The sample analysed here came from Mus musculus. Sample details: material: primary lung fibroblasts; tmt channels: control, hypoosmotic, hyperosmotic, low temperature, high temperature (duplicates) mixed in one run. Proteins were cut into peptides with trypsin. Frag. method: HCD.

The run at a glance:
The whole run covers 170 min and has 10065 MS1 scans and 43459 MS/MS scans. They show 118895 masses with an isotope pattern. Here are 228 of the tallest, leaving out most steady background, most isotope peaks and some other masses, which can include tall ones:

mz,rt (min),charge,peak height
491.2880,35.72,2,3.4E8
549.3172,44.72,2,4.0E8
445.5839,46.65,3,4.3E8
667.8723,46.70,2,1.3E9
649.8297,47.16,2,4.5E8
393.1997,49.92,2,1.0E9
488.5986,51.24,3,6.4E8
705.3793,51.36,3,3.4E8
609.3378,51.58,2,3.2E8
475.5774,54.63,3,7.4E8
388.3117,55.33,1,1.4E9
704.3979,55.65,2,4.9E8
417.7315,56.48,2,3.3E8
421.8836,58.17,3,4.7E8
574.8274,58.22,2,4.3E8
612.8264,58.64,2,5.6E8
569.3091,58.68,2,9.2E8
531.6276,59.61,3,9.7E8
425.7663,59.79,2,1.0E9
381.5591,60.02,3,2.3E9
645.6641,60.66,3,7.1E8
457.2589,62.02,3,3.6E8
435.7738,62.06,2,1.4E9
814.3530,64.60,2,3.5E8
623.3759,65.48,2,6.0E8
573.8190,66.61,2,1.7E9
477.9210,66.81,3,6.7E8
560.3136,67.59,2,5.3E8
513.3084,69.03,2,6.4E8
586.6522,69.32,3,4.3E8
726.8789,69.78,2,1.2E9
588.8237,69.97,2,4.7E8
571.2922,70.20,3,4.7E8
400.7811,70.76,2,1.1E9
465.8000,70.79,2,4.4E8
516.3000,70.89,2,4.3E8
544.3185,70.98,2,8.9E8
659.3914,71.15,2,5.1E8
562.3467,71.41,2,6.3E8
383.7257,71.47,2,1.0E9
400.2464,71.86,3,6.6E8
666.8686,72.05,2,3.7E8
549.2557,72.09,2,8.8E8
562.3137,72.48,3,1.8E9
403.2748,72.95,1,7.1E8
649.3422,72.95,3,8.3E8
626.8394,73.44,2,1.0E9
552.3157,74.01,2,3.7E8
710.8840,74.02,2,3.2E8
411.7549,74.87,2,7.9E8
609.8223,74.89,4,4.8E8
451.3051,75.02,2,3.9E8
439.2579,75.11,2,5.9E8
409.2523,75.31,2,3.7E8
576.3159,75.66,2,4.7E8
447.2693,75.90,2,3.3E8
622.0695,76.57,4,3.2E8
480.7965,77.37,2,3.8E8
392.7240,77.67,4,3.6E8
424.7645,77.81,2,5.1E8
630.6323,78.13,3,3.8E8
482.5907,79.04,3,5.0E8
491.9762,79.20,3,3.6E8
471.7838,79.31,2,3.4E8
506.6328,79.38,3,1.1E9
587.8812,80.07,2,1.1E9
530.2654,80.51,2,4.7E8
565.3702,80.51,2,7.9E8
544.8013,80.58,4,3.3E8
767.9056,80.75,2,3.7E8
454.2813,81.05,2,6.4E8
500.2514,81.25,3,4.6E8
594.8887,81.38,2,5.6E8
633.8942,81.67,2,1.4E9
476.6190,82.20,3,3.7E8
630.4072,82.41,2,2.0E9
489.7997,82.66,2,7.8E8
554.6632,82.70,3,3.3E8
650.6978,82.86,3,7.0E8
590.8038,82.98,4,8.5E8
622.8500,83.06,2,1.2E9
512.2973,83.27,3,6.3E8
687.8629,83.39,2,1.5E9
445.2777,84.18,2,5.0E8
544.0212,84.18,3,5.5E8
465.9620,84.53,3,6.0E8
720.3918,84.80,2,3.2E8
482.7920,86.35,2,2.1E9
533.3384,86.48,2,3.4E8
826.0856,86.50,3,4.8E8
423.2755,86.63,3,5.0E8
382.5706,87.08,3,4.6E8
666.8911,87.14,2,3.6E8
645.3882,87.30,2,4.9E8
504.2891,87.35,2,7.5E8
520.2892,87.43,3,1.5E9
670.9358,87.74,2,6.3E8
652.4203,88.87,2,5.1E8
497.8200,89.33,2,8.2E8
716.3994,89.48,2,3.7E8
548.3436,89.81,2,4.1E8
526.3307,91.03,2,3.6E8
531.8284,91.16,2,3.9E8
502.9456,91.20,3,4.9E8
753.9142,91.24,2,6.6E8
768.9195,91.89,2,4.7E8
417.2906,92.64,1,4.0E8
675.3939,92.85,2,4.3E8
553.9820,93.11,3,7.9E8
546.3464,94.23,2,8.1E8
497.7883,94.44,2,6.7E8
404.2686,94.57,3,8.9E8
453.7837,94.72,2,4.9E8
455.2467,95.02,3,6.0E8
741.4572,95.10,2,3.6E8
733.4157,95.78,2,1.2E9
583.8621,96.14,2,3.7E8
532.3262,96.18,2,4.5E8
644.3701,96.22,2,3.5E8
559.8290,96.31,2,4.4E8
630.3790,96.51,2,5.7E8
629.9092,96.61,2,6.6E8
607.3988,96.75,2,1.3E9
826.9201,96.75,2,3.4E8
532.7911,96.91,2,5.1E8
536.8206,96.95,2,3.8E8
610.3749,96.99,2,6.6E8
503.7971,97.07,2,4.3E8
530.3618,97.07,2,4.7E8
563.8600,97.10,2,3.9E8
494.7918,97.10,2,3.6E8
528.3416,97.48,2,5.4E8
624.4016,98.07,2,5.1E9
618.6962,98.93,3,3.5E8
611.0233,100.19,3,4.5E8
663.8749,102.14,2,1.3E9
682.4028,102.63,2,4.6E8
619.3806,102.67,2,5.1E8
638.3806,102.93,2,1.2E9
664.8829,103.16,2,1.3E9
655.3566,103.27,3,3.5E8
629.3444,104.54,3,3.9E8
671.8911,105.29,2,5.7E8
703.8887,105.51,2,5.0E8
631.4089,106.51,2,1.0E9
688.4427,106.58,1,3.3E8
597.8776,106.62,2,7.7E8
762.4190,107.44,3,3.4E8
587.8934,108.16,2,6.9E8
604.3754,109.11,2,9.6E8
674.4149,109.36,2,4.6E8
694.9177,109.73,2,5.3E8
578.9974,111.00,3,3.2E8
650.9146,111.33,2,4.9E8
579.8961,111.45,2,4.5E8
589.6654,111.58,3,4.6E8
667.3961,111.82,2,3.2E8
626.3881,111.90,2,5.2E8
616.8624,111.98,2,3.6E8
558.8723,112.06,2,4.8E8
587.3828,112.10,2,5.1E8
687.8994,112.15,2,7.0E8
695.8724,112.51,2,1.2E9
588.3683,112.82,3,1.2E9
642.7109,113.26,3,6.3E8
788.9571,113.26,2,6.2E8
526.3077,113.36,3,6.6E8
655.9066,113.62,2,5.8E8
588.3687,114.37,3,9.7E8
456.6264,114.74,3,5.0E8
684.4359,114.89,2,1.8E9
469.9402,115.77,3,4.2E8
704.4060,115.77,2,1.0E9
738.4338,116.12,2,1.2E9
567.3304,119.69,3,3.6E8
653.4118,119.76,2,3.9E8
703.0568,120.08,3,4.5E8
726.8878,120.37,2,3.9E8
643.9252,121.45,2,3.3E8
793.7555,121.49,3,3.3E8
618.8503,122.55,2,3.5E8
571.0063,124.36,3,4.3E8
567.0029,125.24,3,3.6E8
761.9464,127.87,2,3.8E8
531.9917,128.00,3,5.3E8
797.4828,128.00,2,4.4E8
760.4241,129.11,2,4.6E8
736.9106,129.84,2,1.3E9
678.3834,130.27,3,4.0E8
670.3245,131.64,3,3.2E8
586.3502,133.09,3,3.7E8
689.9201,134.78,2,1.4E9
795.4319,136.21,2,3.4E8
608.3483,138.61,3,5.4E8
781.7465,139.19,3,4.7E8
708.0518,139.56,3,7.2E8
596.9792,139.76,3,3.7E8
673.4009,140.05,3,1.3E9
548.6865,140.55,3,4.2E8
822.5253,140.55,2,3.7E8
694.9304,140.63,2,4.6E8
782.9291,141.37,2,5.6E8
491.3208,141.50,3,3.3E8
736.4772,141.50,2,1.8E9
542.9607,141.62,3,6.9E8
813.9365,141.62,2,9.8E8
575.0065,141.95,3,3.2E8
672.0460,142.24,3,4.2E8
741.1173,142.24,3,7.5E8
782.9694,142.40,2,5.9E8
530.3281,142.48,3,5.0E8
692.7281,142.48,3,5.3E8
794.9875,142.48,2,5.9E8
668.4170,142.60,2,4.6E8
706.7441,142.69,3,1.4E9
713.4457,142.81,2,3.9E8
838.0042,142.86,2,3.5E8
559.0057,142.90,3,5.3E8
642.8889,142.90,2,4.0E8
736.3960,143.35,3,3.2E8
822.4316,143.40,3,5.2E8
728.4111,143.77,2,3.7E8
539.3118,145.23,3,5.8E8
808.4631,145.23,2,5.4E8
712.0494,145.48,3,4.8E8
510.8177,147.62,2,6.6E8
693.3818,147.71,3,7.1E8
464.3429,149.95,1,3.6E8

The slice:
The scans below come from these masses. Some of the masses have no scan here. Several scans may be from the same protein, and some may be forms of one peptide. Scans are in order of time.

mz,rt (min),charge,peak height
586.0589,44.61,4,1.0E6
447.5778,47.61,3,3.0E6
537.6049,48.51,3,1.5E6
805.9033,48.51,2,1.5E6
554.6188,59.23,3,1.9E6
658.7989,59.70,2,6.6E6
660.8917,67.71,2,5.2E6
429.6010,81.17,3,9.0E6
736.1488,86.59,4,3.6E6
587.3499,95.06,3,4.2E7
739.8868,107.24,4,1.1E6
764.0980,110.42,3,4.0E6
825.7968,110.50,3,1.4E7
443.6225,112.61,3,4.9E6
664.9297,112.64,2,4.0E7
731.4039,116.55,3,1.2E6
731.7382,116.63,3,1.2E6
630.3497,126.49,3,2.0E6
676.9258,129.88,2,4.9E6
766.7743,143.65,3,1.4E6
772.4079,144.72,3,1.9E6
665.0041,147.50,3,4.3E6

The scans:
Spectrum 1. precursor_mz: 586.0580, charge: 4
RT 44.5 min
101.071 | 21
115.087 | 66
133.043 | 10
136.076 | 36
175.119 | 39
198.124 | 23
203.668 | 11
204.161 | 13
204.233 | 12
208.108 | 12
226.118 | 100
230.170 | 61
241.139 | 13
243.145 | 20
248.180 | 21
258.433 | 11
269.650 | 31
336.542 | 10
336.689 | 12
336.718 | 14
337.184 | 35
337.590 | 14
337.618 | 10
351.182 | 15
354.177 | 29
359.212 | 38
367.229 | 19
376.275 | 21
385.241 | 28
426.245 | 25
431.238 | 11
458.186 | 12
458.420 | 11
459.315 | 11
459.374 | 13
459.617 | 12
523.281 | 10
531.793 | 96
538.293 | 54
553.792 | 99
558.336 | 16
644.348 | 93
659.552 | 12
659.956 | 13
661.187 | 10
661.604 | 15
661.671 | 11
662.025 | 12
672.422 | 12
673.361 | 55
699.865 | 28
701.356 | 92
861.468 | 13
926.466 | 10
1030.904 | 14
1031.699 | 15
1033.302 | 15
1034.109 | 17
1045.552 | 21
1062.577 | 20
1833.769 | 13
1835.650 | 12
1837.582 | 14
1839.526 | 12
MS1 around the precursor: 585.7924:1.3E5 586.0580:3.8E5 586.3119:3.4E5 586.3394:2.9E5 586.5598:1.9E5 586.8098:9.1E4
Fragment annotation: 101.071 imm(Q); 136.076 imm(Y); 175.119 y1; 230.170 cleaved tag; 241.139 b2++; 269.650 b3++; 351.182 b4++; 354.177 internal PQQ; 367.229 b1; 426.245 y4; 431.238 y8-NH3++; 523.281 y10-NH3++; 531.793 y10++; 538.293 b3; 644.348 y12++; 673.361 a4; 699.865 y13-NH3++; 701.356 b4; 861.468 y8-NH3; 926.466 b6; 1045.552 y10-NH3; 1062.577 y10
Peptide: [TMT6plex]-HNGYPQQPQPSPAQRPGPR (99%)
Protein: Kinesin-like protein KIF1C (Kif1c, O35071)

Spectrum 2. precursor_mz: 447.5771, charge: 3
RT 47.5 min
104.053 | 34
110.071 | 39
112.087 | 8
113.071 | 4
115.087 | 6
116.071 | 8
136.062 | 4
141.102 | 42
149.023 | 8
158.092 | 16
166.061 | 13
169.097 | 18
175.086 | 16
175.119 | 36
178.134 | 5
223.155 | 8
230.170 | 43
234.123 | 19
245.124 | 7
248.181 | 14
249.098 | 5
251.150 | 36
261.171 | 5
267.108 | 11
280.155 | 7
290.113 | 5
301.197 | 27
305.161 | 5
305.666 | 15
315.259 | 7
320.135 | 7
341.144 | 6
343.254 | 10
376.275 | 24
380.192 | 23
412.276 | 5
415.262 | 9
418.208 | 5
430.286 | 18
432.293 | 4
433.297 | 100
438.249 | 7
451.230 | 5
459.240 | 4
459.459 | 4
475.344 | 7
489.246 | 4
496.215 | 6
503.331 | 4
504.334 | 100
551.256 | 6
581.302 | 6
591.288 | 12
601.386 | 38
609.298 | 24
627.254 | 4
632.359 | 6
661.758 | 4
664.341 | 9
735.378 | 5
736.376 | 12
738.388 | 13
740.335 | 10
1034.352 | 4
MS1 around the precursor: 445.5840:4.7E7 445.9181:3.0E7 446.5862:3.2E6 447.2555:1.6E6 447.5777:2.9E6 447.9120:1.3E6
Fragment annotation: 104.053 imm(M); 110.071 imm(H); 141.102 internal PA-CO; 169.097 internal PA; 223.155 a2; 230.170 cleaved tag; 249.098 internal HE-H2O; 251.150 b2; 267.108 internal HE; 301.197 y4++; 376.275 y1; 380.192 b3; 433.297 y2; 451.230 b4; 504.334 y3; 581.302 a6; 591.288 b6-H2O; 601.386 y4; 609.298 b6; 740.335 b7
Peptide: IHEATGMPAGK[TMT6plex] (99%)
Protein: Splicing factor 3A subunit 1 (Sf3a1, Q8K4Z5)

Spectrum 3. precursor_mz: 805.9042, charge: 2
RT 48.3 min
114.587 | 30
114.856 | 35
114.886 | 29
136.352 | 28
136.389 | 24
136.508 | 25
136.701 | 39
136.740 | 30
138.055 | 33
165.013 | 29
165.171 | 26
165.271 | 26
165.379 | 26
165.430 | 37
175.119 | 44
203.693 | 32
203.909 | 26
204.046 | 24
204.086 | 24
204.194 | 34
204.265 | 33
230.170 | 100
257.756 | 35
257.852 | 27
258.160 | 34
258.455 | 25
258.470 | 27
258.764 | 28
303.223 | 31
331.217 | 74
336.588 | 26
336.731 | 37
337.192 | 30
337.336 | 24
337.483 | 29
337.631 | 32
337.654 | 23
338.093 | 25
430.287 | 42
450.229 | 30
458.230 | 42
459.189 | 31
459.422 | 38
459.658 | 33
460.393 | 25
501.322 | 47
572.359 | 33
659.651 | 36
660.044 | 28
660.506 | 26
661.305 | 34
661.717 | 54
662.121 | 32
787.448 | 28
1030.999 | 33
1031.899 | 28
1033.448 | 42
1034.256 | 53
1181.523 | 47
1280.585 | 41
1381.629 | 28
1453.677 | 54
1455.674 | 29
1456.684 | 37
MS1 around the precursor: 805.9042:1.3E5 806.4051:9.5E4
Fragment annotation: 175.119 y1; 230.170 cleaved tag; 303.223 a1; 331.217 b1; 430.287 b2; 450.229 y4; 501.322 b3; 572.359 b4; 787.448 b6; 1181.523 y11; 1280.585 y12
Peptide: [TMT6plex]-TVAATNMNETSSR (99%)
Protein: Kinesin-like protein KIF1C (Kif1c, O35071) (or a close relative)

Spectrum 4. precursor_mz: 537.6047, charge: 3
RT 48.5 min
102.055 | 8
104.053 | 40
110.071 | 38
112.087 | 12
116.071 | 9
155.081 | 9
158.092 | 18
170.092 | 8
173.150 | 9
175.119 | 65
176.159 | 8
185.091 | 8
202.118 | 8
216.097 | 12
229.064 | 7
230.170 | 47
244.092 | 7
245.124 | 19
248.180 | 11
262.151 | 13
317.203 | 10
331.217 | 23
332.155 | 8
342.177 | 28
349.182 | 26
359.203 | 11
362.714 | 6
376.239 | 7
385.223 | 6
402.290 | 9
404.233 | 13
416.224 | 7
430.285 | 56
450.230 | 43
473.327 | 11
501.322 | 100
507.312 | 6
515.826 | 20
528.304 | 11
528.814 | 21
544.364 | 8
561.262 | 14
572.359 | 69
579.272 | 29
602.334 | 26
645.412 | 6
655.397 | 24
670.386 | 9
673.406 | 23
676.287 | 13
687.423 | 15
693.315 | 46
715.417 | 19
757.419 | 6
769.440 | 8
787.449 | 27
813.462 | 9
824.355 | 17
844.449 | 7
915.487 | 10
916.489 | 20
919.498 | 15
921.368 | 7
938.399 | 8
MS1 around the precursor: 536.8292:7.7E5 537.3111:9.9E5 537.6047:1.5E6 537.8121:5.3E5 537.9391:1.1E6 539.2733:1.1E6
The same neutral mass as scan 3, at another charge and at about the same time. The peaks in common include scan 3's b1, b2, b3, b4, b6, y1 and y4.
Fragment annotation: 102.055 imm(E); 104.053 imm(M); 112.087 imm(R-NH3); 158.092 y1-NH3; 175.119 y1; 216.097 internal TN; 230.170 cleaved tag; 244.092 internal NE; 245.124 y2-NH3; 262.151 y2; 331.217 b1; 332.155 y3-NH3; 349.182 y3; 402.290 a2; 430.285 b2; 450.230 y4; 473.327 a3; 501.322 b3; 544.364 a4; 561.262 y5-H2O; 572.359 b4; 579.272 y5; 645.412 a5; 655.397 b5-H2O; 673.406 b5; 676.287 y6-NH3; 693.315 y6; 769.440 b6-H2O; 787.449 b6; 824.355 y7; 921.368 y8-NH3; 938.399 y8
Peptide: [TMT6plex]-TVAATNMNETSSR (99%)
Protein: Kinesin-like protein KIF1C (Kif1c, O35071) (or a close relative)

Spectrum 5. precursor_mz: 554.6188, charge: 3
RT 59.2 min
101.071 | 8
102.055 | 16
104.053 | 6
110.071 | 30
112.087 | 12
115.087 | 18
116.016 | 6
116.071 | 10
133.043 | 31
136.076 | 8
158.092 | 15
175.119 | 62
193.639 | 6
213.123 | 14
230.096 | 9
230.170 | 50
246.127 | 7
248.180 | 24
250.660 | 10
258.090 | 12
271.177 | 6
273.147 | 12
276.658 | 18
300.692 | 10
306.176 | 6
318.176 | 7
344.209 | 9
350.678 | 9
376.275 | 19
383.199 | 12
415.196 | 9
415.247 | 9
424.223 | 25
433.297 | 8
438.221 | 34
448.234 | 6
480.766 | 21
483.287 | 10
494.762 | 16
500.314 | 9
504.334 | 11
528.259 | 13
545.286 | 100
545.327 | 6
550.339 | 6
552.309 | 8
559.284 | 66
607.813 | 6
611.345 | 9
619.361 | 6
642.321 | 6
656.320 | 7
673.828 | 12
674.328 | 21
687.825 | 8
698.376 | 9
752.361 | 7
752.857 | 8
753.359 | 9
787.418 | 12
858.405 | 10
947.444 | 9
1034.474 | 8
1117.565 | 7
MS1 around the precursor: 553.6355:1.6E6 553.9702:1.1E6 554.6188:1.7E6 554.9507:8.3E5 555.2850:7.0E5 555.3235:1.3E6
Fragment annotation: 101.071 imm(Q); 102.055 imm(E); 112.087 imm(R-NH3); 133.043 imm(C(cam)); 158.092 y1-NH3; 175.119 y1; 193.639 b1++; 230.096 internal PC[Carbamidomethyl]-CO; 230.170 cleaved tag; 250.660 b2++; 258.090 internal PC[Carbamidomethyl]; 271.177 y2-NH3; 273.147 y4++; 306.176 b3-NH3++; 438.221 b5++; 448.234 y3; 483.287 b2-NH3; 494.762 b6++; 500.314 b2; 528.259 y4-NH3; 545.286 y4; 559.284 b7++; 607.813 b8++; 611.345 b3-NH3; 656.320 y5-H2O; 674.328 y5; 687.825 b9++; 698.376 b4-NH3; 787.418 y6; 858.405 b5-NH3; 947.444 y7; 1034.474 y8; 1117.565 b7
Peptide: [TMT6plex]-RNQSC[Carbamidomethyl]LEPC[Carbamidomethyl]LR (99%)
Protein: GATOR2 complex protein WDR59 (Wdr59, Q8C0M0)

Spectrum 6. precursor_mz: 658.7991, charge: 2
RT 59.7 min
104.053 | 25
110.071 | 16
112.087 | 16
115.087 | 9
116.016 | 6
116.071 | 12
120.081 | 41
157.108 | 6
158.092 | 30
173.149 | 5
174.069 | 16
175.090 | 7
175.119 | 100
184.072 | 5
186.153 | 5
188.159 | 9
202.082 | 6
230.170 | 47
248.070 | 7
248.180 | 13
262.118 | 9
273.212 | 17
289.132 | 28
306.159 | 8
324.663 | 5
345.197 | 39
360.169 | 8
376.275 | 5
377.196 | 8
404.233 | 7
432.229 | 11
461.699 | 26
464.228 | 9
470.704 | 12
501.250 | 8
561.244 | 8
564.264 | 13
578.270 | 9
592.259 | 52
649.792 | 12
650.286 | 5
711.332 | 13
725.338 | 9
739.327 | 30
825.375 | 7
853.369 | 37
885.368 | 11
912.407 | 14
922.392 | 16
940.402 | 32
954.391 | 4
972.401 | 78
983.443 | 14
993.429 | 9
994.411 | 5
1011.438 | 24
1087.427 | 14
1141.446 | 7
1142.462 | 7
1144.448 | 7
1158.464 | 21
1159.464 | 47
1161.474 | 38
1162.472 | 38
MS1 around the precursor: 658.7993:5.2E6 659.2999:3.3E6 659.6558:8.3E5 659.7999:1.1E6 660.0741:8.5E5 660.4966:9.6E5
Fragment annotation: 104.053 imm(M); 112.087 imm(R-NH3); 120.081 imm(F); 157.108 y1-H2O; 158.092 y1-NH3; 175.119 y1; 184.072 internal NS-H2O; 202.082 internal NS; 230.170 cleaved tag; 248.070 internal SC[Carbamidomethyl]; 262.118 internal FN; 289.132 y2-NH3; 306.159 y2; 345.197 b1; 360.169 y3-NH3; 377.196 y3; 404.233 a2; 432.229 b2; 464.228 y4; 561.244 y5-NH3; 564.264 a3; 578.270 y5; 592.259 b3; 649.792 parent-H2O++; 650.286 parent-NH3++; 711.332 a4; 725.338 y6; 739.327 b4; 825.375 a5; 853.369 b5; 885.368 y7; 912.407 a6; 922.392 b6-H2O; 940.402 b6; 954.391 y8-H2O; 972.401 y8; 983.443 a7; 993.429 b7-H2O; 994.411 b7-NH3; 1011.438 b7
Peptide: [TMT6plex]-DSC[Carbamidomethyl]FNSAMR (99%)
Protein: Interleukin-1 receptor accessory protein (Il1rap, Q61730)

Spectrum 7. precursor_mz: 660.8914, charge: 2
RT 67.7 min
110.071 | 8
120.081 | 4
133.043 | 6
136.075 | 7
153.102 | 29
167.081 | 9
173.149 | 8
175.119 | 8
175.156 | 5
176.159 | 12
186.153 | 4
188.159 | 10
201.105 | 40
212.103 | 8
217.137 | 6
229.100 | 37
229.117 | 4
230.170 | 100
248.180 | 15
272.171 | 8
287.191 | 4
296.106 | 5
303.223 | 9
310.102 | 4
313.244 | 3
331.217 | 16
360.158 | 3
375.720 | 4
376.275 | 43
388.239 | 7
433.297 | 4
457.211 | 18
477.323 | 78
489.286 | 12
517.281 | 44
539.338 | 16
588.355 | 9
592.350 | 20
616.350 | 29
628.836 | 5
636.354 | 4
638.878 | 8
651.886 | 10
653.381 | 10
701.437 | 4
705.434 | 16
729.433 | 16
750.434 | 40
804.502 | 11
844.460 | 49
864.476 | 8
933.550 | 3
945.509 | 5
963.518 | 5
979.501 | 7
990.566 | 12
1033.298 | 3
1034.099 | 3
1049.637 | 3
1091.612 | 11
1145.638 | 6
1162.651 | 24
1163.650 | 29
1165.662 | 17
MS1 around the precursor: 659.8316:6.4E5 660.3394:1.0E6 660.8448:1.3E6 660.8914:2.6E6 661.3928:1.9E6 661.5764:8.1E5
Fragment annotation: 230.170 cleaved tag; 303.223 a1; 331.217 b1; 376.275 y1; 388.239 b2; 477.323 y2; 489.286 a3; 517.281 b3; 588.355 a4; 592.350 y3; 616.350 b4; 651.886 parent-H2O++; 701.437 a5; 705.434 y4; 729.433 b5; 804.502 y5; 844.460 b6; 933.550 y6; 945.509 b7; 990.566 y7
Peptide: [TMT6plex]-TGEVIDTK[TMT6plex] (99%)
Protein: Protein FAM3C (Fam3c, Q91VU0)

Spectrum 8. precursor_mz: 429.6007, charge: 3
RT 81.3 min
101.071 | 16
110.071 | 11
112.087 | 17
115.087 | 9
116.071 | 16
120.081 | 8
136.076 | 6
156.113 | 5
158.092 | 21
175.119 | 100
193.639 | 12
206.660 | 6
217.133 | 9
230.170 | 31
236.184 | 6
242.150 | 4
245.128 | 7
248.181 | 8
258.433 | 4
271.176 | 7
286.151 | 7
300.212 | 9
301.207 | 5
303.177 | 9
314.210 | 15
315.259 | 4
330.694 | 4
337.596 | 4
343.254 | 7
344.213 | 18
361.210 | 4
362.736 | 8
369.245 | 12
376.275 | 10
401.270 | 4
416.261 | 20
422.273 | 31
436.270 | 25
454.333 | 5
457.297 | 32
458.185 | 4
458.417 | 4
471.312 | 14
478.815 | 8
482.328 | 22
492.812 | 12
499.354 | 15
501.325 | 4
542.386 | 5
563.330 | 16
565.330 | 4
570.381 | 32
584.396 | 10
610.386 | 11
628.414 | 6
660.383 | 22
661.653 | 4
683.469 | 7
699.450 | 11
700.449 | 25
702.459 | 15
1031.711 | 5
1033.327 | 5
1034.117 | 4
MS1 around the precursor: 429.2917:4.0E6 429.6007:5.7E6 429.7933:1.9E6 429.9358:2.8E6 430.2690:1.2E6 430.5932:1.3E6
Fragment annotation: 101.071 imm(Q); 112.087 imm(R-NH3); 120.081 imm(F); 158.092 y1-NH3; 175.119 y1; 193.639 b1++; 217.133 internal PF-CO; 230.170 cleaved tag; 242.150 internal LQ; 245.128 internal PF; 286.151 y2-NH3; 303.177 y2; 314.210 b3++; 330.694 y5++; 362.736 b4++; 416.261 y3; 436.270 b5++; 482.328 b2-NH3; 492.812 b6++; 499.354 b2; 563.330 y4; 610.386 b3-NH3; 660.383 y5
Peptide: [TMT6plex]-RLQPFLQR (99%)
Protein: Large proline-rich protein BAG6 (Bag6, Q9Z1R2)

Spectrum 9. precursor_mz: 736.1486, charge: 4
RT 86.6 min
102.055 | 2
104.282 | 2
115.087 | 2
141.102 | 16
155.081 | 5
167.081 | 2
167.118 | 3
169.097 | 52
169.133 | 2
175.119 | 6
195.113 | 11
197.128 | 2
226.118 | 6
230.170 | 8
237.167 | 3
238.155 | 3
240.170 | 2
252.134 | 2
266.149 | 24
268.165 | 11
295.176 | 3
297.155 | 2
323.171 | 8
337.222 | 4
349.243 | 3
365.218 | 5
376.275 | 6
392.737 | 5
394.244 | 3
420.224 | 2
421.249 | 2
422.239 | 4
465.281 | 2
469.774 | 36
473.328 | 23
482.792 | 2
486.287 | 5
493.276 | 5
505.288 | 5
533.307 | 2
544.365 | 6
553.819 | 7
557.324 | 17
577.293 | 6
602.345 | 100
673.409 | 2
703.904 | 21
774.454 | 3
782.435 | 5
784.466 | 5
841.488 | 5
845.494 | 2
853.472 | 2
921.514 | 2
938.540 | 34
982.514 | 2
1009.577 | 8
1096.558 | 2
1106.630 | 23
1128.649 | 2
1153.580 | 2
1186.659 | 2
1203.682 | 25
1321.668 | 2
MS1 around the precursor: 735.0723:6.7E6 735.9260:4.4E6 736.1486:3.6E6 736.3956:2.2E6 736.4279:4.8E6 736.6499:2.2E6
Fragment annotation: 102.055 imm(E); 230.170 cleaved tag; 237.167 y2++; 376.275 y1; 473.328 y2; 486.287 b3; 544.365 y3; 557.324 b4; 673.409 y4; 774.454 y5; 782.435 b6; 845.494 y6; 853.472 b7; 982.514 b8; 1096.558 b9; 1128.649 y9; 1153.580 b10; 1321.668 b12
Peptide: [TMT6plex]-QGAAPQAENGPAPGPAVAPSVATEAPK[TMT6plex] (90%)
Protein: Spliceosome associated factor 3, U4/U6 recycling protein (Sart3, Q9JLI8)

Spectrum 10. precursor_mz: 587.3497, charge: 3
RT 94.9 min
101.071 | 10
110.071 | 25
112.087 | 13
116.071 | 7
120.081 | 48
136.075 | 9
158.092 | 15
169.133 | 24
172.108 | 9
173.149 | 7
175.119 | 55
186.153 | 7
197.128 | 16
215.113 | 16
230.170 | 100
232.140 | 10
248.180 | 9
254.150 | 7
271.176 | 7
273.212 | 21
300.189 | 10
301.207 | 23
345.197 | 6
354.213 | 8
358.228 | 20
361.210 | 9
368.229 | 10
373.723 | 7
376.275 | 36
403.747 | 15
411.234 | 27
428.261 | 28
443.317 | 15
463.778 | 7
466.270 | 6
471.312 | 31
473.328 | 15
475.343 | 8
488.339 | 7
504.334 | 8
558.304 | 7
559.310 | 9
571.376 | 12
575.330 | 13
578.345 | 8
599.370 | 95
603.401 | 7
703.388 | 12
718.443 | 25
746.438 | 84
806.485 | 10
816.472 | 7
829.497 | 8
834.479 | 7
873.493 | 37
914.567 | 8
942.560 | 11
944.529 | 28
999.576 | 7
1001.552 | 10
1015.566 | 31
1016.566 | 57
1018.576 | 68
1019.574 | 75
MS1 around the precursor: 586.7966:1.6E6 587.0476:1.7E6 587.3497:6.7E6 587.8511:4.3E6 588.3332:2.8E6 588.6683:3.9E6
Fragment annotation: 101.071 imm(Q); 112.087 imm(R-NH3); 136.075 imm(Y); 230.170 cleaved tag; 376.275 y1; 463.778 y6++; 466.270 b5++; 475.343 y2; 603.401 y3; 806.485 a4; 816.472 b4-H2O; 829.497 y5; 834.479 b4
Peptide: [TMT6plex]-RWYVPPEQVK[TMT6plex] (90%)
Protein: Arf-GAP domain and FG repeat-containing protein 2 (Agfg2, Q80WC7)

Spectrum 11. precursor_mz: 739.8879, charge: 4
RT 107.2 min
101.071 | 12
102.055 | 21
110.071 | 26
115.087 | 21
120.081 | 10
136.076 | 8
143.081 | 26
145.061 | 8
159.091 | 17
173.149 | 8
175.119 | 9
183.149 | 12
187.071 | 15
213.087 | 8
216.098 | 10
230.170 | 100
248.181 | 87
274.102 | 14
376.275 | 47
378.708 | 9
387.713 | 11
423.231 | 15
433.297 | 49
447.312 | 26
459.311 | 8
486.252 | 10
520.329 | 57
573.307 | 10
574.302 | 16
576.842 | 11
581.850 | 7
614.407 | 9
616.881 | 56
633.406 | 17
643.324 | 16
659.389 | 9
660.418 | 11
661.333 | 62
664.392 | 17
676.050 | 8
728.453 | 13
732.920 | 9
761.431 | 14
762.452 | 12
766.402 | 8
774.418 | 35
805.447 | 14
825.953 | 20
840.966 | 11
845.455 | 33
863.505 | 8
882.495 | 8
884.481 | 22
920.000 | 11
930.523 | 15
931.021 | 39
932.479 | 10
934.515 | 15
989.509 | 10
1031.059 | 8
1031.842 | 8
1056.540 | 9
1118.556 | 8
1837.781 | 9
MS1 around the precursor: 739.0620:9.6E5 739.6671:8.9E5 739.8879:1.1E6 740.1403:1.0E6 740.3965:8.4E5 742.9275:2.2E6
Fragment annotation: 102.055 imm(E); 216.098 internal ASG; 230.170 cleaved tag; 274.102 internal SGE; 376.275 y1; 433.297 y2; 520.329 y3; 574.302 b3; 633.406 y4; 643.324 b4-H2O; 661.333 b4; 762.452 y5; 774.418 b5; 805.447 y10++; 840.966 y11++; 845.455 b6; 863.505 y6; 884.481 y12++; 920.000 y13++; 932.479 b7; 989.509 b8; 1056.540 y16++; 1118.556 b9
Peptide: [TMT6plex]-TENSLASGEASAMK[TMT6plex]EETELSGK[TMT6plex] (99%)
Protein: Spliceosome associated factor 3, U4/U6 recycling protein (Sart3, Q9JLI8)

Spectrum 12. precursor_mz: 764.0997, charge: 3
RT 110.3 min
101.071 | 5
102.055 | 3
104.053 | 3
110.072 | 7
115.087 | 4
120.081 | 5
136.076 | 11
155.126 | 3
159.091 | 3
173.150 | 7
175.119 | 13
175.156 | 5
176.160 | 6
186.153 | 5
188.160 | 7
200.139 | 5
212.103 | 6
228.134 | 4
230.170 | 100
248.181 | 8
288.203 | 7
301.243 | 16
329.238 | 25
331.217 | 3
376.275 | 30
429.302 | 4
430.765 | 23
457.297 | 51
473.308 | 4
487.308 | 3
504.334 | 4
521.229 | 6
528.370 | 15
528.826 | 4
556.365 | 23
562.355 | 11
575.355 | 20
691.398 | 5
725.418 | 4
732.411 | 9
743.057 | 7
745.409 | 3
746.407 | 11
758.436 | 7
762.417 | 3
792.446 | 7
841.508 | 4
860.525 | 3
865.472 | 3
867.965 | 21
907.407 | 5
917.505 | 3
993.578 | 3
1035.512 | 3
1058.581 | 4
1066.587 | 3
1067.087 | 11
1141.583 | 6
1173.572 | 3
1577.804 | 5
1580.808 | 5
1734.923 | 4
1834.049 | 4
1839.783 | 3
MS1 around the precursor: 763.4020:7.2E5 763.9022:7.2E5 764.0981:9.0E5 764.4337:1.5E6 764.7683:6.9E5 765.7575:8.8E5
Fragment annotation: 101.071 imm(Q); 102.055 imm(E); 104.053 imm(M); 159.091 imm(W); 200.139 internal QV-CO; 212.103 internal PN; 228.134 internal QV; 230.170 cleaved tag; 301.243 a1; 329.238 b1; 376.275 y1; 429.302 a2; 457.297 b2; 528.370 a3; 556.365 b3; 562.355 y2; 575.355 y5++; 691.398 y3; 762.417 y8++; 792.446 y4; 867.965 y10++; 917.505 y11++; 1141.583 b8; 1734.923 y10
Peptide: [TMT6plex]-VQVPNMQDK[TMT6plex]TEWK[TMT6plex] (99%)
Protein: Splicing factor 3A subunit 1 (Sf3a1, Q8K4Z5)

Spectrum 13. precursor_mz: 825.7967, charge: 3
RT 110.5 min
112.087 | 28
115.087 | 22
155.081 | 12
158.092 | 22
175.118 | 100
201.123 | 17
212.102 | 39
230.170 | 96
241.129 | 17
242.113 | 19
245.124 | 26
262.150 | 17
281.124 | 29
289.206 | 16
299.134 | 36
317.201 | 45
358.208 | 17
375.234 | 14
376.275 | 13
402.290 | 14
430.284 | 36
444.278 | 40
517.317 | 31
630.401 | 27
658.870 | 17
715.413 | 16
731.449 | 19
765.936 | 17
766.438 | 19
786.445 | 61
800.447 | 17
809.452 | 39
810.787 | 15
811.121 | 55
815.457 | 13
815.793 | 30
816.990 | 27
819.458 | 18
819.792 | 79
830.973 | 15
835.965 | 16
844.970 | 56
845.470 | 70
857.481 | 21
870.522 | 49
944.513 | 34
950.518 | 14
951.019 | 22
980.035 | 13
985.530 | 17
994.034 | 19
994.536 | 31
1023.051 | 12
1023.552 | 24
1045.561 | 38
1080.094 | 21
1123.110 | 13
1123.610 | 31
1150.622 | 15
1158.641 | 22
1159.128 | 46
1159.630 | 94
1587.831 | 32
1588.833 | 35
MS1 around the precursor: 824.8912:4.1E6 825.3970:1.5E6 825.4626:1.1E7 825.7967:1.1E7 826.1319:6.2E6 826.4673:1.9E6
Fragment annotation: 112.087 imm(R-NH3); 155.081 internal PG; 158.092 y1-NH3; 175.118 y1; 201.123 internal IS; 212.102 internal PN; 230.170 cleaved tag; 242.113 internal PGS; 245.124 y2-NH3; 262.150 y2; 281.124 internal PNS-H2O; 289.206 a1; 299.134 internal PNS; 317.201 b1; 358.208 y3-NH3; 375.234 y3; 402.290 a2; 430.284 b2; 444.278 b6++; 517.317 b3; 630.401 b4; 658.870 b11++; 715.413 b12++; 731.449 b5; 765.936 b13++; 766.438 b13++ M+1; 786.445 y7; 800.447 b14-H2O++; 809.452 b14++; 819.458 parent-H2O+++; 819.792 parent-NH3+++; 835.965 b15-H2O++; 844.970 b15++; 845.470 b15++ M+1; 857.481 y8; 870.522 b6-NH3; 944.513 y9; 950.518 b17++; 951.019 b17++ M+1; 985.530 b18-NH3++; 994.034 b18++; 994.536 b18++ M+1; 1023.051 y20++; 1023.552 y20++ M+1; 1045.561 y10; 1158.641 y11; 1587.831 y16; 1588.833 y16 M+1
Peptide: [TMT6plex]-SISLTRPGSSTLTSAPNSILSR with an M+1 precursor (99%)
Protein: Pleckstrin homology domain-containing family A member 2 (Plekha2, Q9ERS5)

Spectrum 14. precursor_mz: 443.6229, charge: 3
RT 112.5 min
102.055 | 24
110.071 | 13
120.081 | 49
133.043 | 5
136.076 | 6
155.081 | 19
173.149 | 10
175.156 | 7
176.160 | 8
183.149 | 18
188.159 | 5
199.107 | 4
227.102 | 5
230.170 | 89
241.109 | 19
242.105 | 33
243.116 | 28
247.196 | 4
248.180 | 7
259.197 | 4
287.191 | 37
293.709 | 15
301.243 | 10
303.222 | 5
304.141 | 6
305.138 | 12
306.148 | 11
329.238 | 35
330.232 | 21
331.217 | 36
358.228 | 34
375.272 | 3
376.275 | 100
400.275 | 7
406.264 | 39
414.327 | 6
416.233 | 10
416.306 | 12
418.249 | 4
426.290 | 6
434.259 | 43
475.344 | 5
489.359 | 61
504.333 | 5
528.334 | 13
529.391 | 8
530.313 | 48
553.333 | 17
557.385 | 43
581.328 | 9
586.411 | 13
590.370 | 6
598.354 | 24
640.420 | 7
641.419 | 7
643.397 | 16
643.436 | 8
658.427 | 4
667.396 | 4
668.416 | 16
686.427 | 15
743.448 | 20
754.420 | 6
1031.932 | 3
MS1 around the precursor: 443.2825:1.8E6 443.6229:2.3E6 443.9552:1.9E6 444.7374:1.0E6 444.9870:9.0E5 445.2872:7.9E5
Fragment annotation: 102.055 imm(E); 230.170 cleaved tag; 293.709 y3++; 303.222 a1; 331.217 b1; 376.275 y1; 416.306 a2; 426.290 b2-H2O; 489.359 y2; 529.391 a3; 557.385 b3; 586.411 y3; 643.436 y4; 668.416 b4-H2O; 686.427 b4; 743.448 b5
Peptide: [TMT6plex]-TLLEGPLK[TMT6plex] (99%)
Protein: Latent-transforming growth factor beta-binding protein 2 (Ltbp2, O08999)

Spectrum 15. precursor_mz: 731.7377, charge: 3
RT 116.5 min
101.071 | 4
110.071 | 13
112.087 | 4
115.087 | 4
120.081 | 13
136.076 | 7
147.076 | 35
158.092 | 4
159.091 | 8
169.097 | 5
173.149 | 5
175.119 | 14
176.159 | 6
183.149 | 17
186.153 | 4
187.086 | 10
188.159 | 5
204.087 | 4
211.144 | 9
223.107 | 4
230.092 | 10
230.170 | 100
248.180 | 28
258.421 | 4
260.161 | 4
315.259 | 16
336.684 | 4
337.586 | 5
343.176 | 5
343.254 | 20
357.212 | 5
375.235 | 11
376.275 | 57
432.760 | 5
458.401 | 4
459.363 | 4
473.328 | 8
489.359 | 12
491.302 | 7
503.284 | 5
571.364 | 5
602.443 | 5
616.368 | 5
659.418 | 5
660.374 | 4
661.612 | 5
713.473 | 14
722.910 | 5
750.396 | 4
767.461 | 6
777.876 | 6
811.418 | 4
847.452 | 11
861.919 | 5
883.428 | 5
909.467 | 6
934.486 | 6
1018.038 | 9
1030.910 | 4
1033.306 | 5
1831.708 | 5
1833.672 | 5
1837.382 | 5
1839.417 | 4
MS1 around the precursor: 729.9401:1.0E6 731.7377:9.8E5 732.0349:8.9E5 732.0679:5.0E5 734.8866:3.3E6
Fragment annotation: 112.087 imm(R-NH3); 120.081 imm(F); 230.170 cleaved tag; 315.259 a1; 343.254 b1; 376.275 y1; 432.760 b6-NH3++; 491.302 y2; 571.364 b3; 750.396 y4; 767.461 b5-NH3; 811.418 y12++; 847.452 y5; 934.486 y6
Peptide: [TMT6plex]-IVEGRPMFVSPC[Carbamidomethyl]VDK[TMT6plex] with an M+1 precursor (99%)
Protein: Spliceosome associated factor 3, U4/U6 recycling protein (Sart3, Q9JLI8)

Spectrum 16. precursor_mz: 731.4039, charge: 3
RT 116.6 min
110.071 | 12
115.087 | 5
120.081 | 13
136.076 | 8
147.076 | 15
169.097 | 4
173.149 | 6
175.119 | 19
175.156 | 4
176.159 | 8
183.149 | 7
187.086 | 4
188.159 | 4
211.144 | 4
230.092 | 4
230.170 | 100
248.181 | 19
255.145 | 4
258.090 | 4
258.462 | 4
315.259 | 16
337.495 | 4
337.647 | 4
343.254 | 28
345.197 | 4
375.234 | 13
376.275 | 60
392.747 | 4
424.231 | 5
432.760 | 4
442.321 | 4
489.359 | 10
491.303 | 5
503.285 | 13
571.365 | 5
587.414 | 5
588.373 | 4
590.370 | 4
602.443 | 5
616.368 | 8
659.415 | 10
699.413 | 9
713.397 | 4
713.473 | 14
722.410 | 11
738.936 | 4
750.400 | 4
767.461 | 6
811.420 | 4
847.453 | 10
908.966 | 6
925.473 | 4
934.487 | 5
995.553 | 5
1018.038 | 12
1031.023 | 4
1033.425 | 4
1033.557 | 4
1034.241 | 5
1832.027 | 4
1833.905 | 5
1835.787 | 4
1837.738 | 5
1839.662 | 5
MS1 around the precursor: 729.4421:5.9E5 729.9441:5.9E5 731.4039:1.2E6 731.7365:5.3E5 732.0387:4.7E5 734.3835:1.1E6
Fragment annotation: 120.081 imm(F); 230.170 cleaved tag; 315.259 a1; 343.254 b1; 376.275 y1; 392.747 b5++; 424.231 y5++; 432.760 b6-NH3++; 442.321 b2; 491.303 y2; 571.365 b3; 590.370 y3; 713.397 b11-NH3++; 750.400 y4; 767.461 b5-NH3; 811.420 y12++; 847.453 y5; 908.966 b14++; 925.473 y14++; 934.487 y6; 995.553 b7-NH3; 1033.557 y7
Peptide: [TMT6plex]-IVEGRPMFVSPC[Carbamidomethyl]VDK[TMT6plex] (99%)
Protein: Spliceosome associated factor 3, U4/U6 recycling protein (Sart3, Q9JLI8)

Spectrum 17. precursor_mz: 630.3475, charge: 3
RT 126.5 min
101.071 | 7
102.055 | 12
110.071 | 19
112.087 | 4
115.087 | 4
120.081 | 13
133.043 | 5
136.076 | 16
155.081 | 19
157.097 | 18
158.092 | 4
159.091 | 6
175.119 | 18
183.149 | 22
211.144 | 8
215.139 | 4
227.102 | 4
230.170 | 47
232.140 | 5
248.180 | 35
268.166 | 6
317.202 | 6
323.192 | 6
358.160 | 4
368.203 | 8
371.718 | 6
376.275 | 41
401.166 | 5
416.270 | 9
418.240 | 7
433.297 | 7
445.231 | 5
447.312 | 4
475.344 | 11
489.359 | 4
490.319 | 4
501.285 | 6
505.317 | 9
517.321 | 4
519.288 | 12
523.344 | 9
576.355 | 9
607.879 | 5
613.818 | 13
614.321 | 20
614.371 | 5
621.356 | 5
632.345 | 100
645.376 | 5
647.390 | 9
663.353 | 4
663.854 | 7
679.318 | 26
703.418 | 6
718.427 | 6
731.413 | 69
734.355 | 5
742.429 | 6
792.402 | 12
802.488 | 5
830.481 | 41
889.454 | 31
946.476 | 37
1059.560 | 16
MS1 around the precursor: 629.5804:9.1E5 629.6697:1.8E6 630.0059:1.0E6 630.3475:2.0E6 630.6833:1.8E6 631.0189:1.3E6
Fragment annotation: 112.087 imm(R-NH3); 133.043 imm(C(cam)); 155.081 internal GP; 157.097 internal VG; 158.092 y1-NH3; 175.119 y1; 183.149 internal PL-CO; 211.144 internal PL; 230.170 cleaved tag; 232.140 y2; 268.166 internal IGP; 317.202 b1; 416.270 b2; 418.240 y4; 445.231 y8++; 517.321 b3; 519.288 y5; 632.345 b4; 679.318 y6; 703.418 a5; 731.413 b5; 792.402 y7; 802.488 a6; 830.481 b6; 889.454 y8; 946.476 y9; 1059.560 y10
Peptide: [TMT6plex]-SVTDVVIGPLC[Carbamidomethyl]TSVGR (99%)
Protein: Caveolin-2 (Cav2, Q9WVC3)

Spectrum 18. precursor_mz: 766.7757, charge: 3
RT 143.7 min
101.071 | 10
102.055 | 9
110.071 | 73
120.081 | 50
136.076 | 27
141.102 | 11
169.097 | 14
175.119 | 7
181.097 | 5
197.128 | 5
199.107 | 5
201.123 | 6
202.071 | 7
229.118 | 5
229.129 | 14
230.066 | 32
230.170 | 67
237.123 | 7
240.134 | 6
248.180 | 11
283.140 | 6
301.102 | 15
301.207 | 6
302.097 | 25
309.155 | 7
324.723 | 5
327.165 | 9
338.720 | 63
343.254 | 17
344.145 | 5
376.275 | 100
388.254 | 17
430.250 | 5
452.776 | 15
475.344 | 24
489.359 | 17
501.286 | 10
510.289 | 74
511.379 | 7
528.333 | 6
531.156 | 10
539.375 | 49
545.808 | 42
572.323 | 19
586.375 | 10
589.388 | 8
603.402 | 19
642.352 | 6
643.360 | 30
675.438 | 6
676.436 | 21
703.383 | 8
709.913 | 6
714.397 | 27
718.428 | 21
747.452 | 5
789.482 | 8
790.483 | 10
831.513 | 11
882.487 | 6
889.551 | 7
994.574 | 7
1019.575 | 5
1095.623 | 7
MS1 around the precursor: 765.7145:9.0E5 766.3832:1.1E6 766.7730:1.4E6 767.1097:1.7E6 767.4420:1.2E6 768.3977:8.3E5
Fragment annotation: 101.071 imm(Q); 102.055 imm(E); 110.071 imm(H); 136.076 imm(Y); 197.128 internal PV; 201.123 internal VE-CO; 229.118 internal VE; 230.170 cleaved tag; 338.720 b4++; 343.254 b1; 344.145 internal VED; 376.275 y1; 388.254 b5++; 452.776 b6++; 475.344 y2; 501.286 b7-H2O++; 510.289 b7++; 511.379 a3; 539.375 b3; 545.808 b8++; 586.375 y3-NH3; 603.402 y3; 676.436 b4; 718.428 y4; 831.513 y5; 994.574 y6; 1019.575 b7; 1095.623 y7
Peptide: [TMT6plex]-LPVHVEDALTYLDQVK[TMT6plex] (99%)
Protein: Paired amphipathic helix protein Sin3b (Sin3b, Q62141)

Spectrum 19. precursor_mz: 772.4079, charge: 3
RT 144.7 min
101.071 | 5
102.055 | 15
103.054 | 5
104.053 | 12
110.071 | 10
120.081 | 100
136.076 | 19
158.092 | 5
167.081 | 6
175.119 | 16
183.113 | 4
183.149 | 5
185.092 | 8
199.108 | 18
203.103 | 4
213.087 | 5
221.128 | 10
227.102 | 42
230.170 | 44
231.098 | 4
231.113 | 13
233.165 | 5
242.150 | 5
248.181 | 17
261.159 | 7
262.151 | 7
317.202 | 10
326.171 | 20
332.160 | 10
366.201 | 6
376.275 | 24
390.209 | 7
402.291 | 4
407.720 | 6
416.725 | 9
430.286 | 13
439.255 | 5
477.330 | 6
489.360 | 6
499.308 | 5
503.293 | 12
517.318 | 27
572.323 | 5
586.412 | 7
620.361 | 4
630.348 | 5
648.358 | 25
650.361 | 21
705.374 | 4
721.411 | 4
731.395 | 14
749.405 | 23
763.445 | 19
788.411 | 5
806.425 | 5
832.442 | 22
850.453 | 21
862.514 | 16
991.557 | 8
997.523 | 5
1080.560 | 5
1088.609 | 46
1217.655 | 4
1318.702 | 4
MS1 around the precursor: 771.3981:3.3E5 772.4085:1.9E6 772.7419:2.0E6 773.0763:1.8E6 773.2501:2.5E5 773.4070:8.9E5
Fragment annotation: 101.071 imm(Q); 102.055 imm(E); 104.053 imm(M); 120.081 imm(F); 158.092 y1-NH3; 175.119 y1; 185.092 internal TT-H2O; 199.108 internal EP-CO; 203.103 internal TT; 213.087 internal TE-H2O; 227.102 internal EP; 230.170 cleaved tag; 231.098 internal TE; 233.165 internal LF-CO; 242.150 internal LQ; 261.159 internal LF; 262.151 y2; 317.202 b1; 326.171 internal PEV; 390.209 y3; 402.291 a2; 430.286 b2; 439.255 internal PEVL; 499.308 b3-H2O; 503.293 y4; 517.318 b3; 620.361 a4; 630.348 b4-H2O; 648.358 b4; 650.361 y5; 721.411 a5; 731.395 b5-H2O; 749.405 b5; 763.445 y6; 832.442 b6-H2O; 850.453 b6; 862.514 y7; 991.557 y8; 997.523 b7; 1080.560 b8-H2O; 1088.609 y9; 1217.655 y10; 1318.702 y11
Peptide: [TMT6plex]-SISMTTFTEPEVLFLQSR (99%)
Protein: Arf-GAP domain and FG repeat-containing protein 2 (Agfg2, Q80WC7)

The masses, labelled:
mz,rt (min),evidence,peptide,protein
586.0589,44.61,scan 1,[TMT6plex]-HNGYPQQPQPSPAQRPGPR,Kif1c
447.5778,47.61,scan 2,IHEATGMPAGK[TMT6plex],Sf3a1
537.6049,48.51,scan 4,[TMT6plex]-TVAATNMNETSSR,Kif1c (or a close relative)
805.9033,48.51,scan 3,[TMT6plex]-TVAATNMNETSSR,Kif1c (or a close relative)
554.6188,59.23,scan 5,[TMT6plex]-RNQSC[Carbamidomethyl]LEPC[Carbamidomethyl]LR,Wdr59
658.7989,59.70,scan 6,[TMT6plex]-DSC[Carbamidomethyl]FNSAMR,Il1rap
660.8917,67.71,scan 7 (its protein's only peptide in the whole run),[TMT6plex]-TGEVIDTK[TMT6plex],Fam3c (rests on one peptide)
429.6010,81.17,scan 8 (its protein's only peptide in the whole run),[TMT6plex]-RLQPFLQR,Bag6 (rests on one peptide)
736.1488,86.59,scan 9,[TMT6plex]-QGAAPQAENGPAPGPAVAPSVATEAPK[TMT6plex],Sart3
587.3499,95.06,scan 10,[TMT6plex]-RWYVPPEQVK[TMT6plex],Agfg2
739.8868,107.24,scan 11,[TMT6plex]-TENSLASGEASAMK[TMT6plex]EETELSGK[TMT6plex],Sart3
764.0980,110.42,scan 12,[TMT6plex]-VQVPNMQDK[TMT6plex]TEWK[TMT6plex],Sf3a1
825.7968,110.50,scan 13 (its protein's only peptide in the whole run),[TMT6plex]-SISLTRPGSSTLTSAPNSILSR with an M+1 precursor,Plekha2 (rests on one peptide)
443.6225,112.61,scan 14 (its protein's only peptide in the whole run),[TMT6plex]-TLLEGPLK[TMT6plex],Ltbp2 (rests on one peptide)
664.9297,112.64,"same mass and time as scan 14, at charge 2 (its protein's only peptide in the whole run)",[TMT6plex]-TLLEGPLK[TMT6plex],Ltbp2 (rests on one peptide)
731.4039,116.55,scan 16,[TMT6plex]-IVEGRPMFVSPC[Carbamidomethyl]VDK[TMT6plex],Sart3
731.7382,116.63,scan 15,[TMT6plex]-IVEGRPMFVSPC[Carbamidomethyl]VDK[TMT6plex] with an M+1 precursor,Sart3
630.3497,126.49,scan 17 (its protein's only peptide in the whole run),[TMT6plex]-SVTDVVIGPLC[Carbamidomethyl]TSVGR,Cav2 (rests on one peptide)
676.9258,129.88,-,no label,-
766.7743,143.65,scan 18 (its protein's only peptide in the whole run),[TMT6plex]-LPVHVEDALTYLDQVK[TMT6plex],Sin3b (rests on one peptide)
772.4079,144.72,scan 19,[TMT6plex]-SISMTTFTEPEVLFLQSR,Agfg2
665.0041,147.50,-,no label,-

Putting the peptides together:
- Scans 1, 3 and 4: 2 peptides of Kinesin-like protein KIF1C (Kif1c, O35071). These scans cover residues 204-216 and 1056-1074 of its 1100 residues. 1 of the peptides could also come from a close relative.
- Scans 2 and 12: 2 peptides of Splicing factor 3A subunit 1 (Sf3a1, Q8K4Z5). These scans cover residues 707-719 and 742-752 of its 791 residues.
- Scans 9, 11, 15 and 16: 3 peptides of Spliceosome associated factor 3, U4/U6 recycling protein (Sart3, Q9JLI8). These scans cover residues 648-669, 769-783 and 923-949 of its 962 residues.
- Scans 10 and 19: 2 peptides of Arf-GAP domain and FG repeat-containing protein 2 (Agfg2, Q80WC7). These scans cover residues 85-102 and 143-152 of its 479 residues.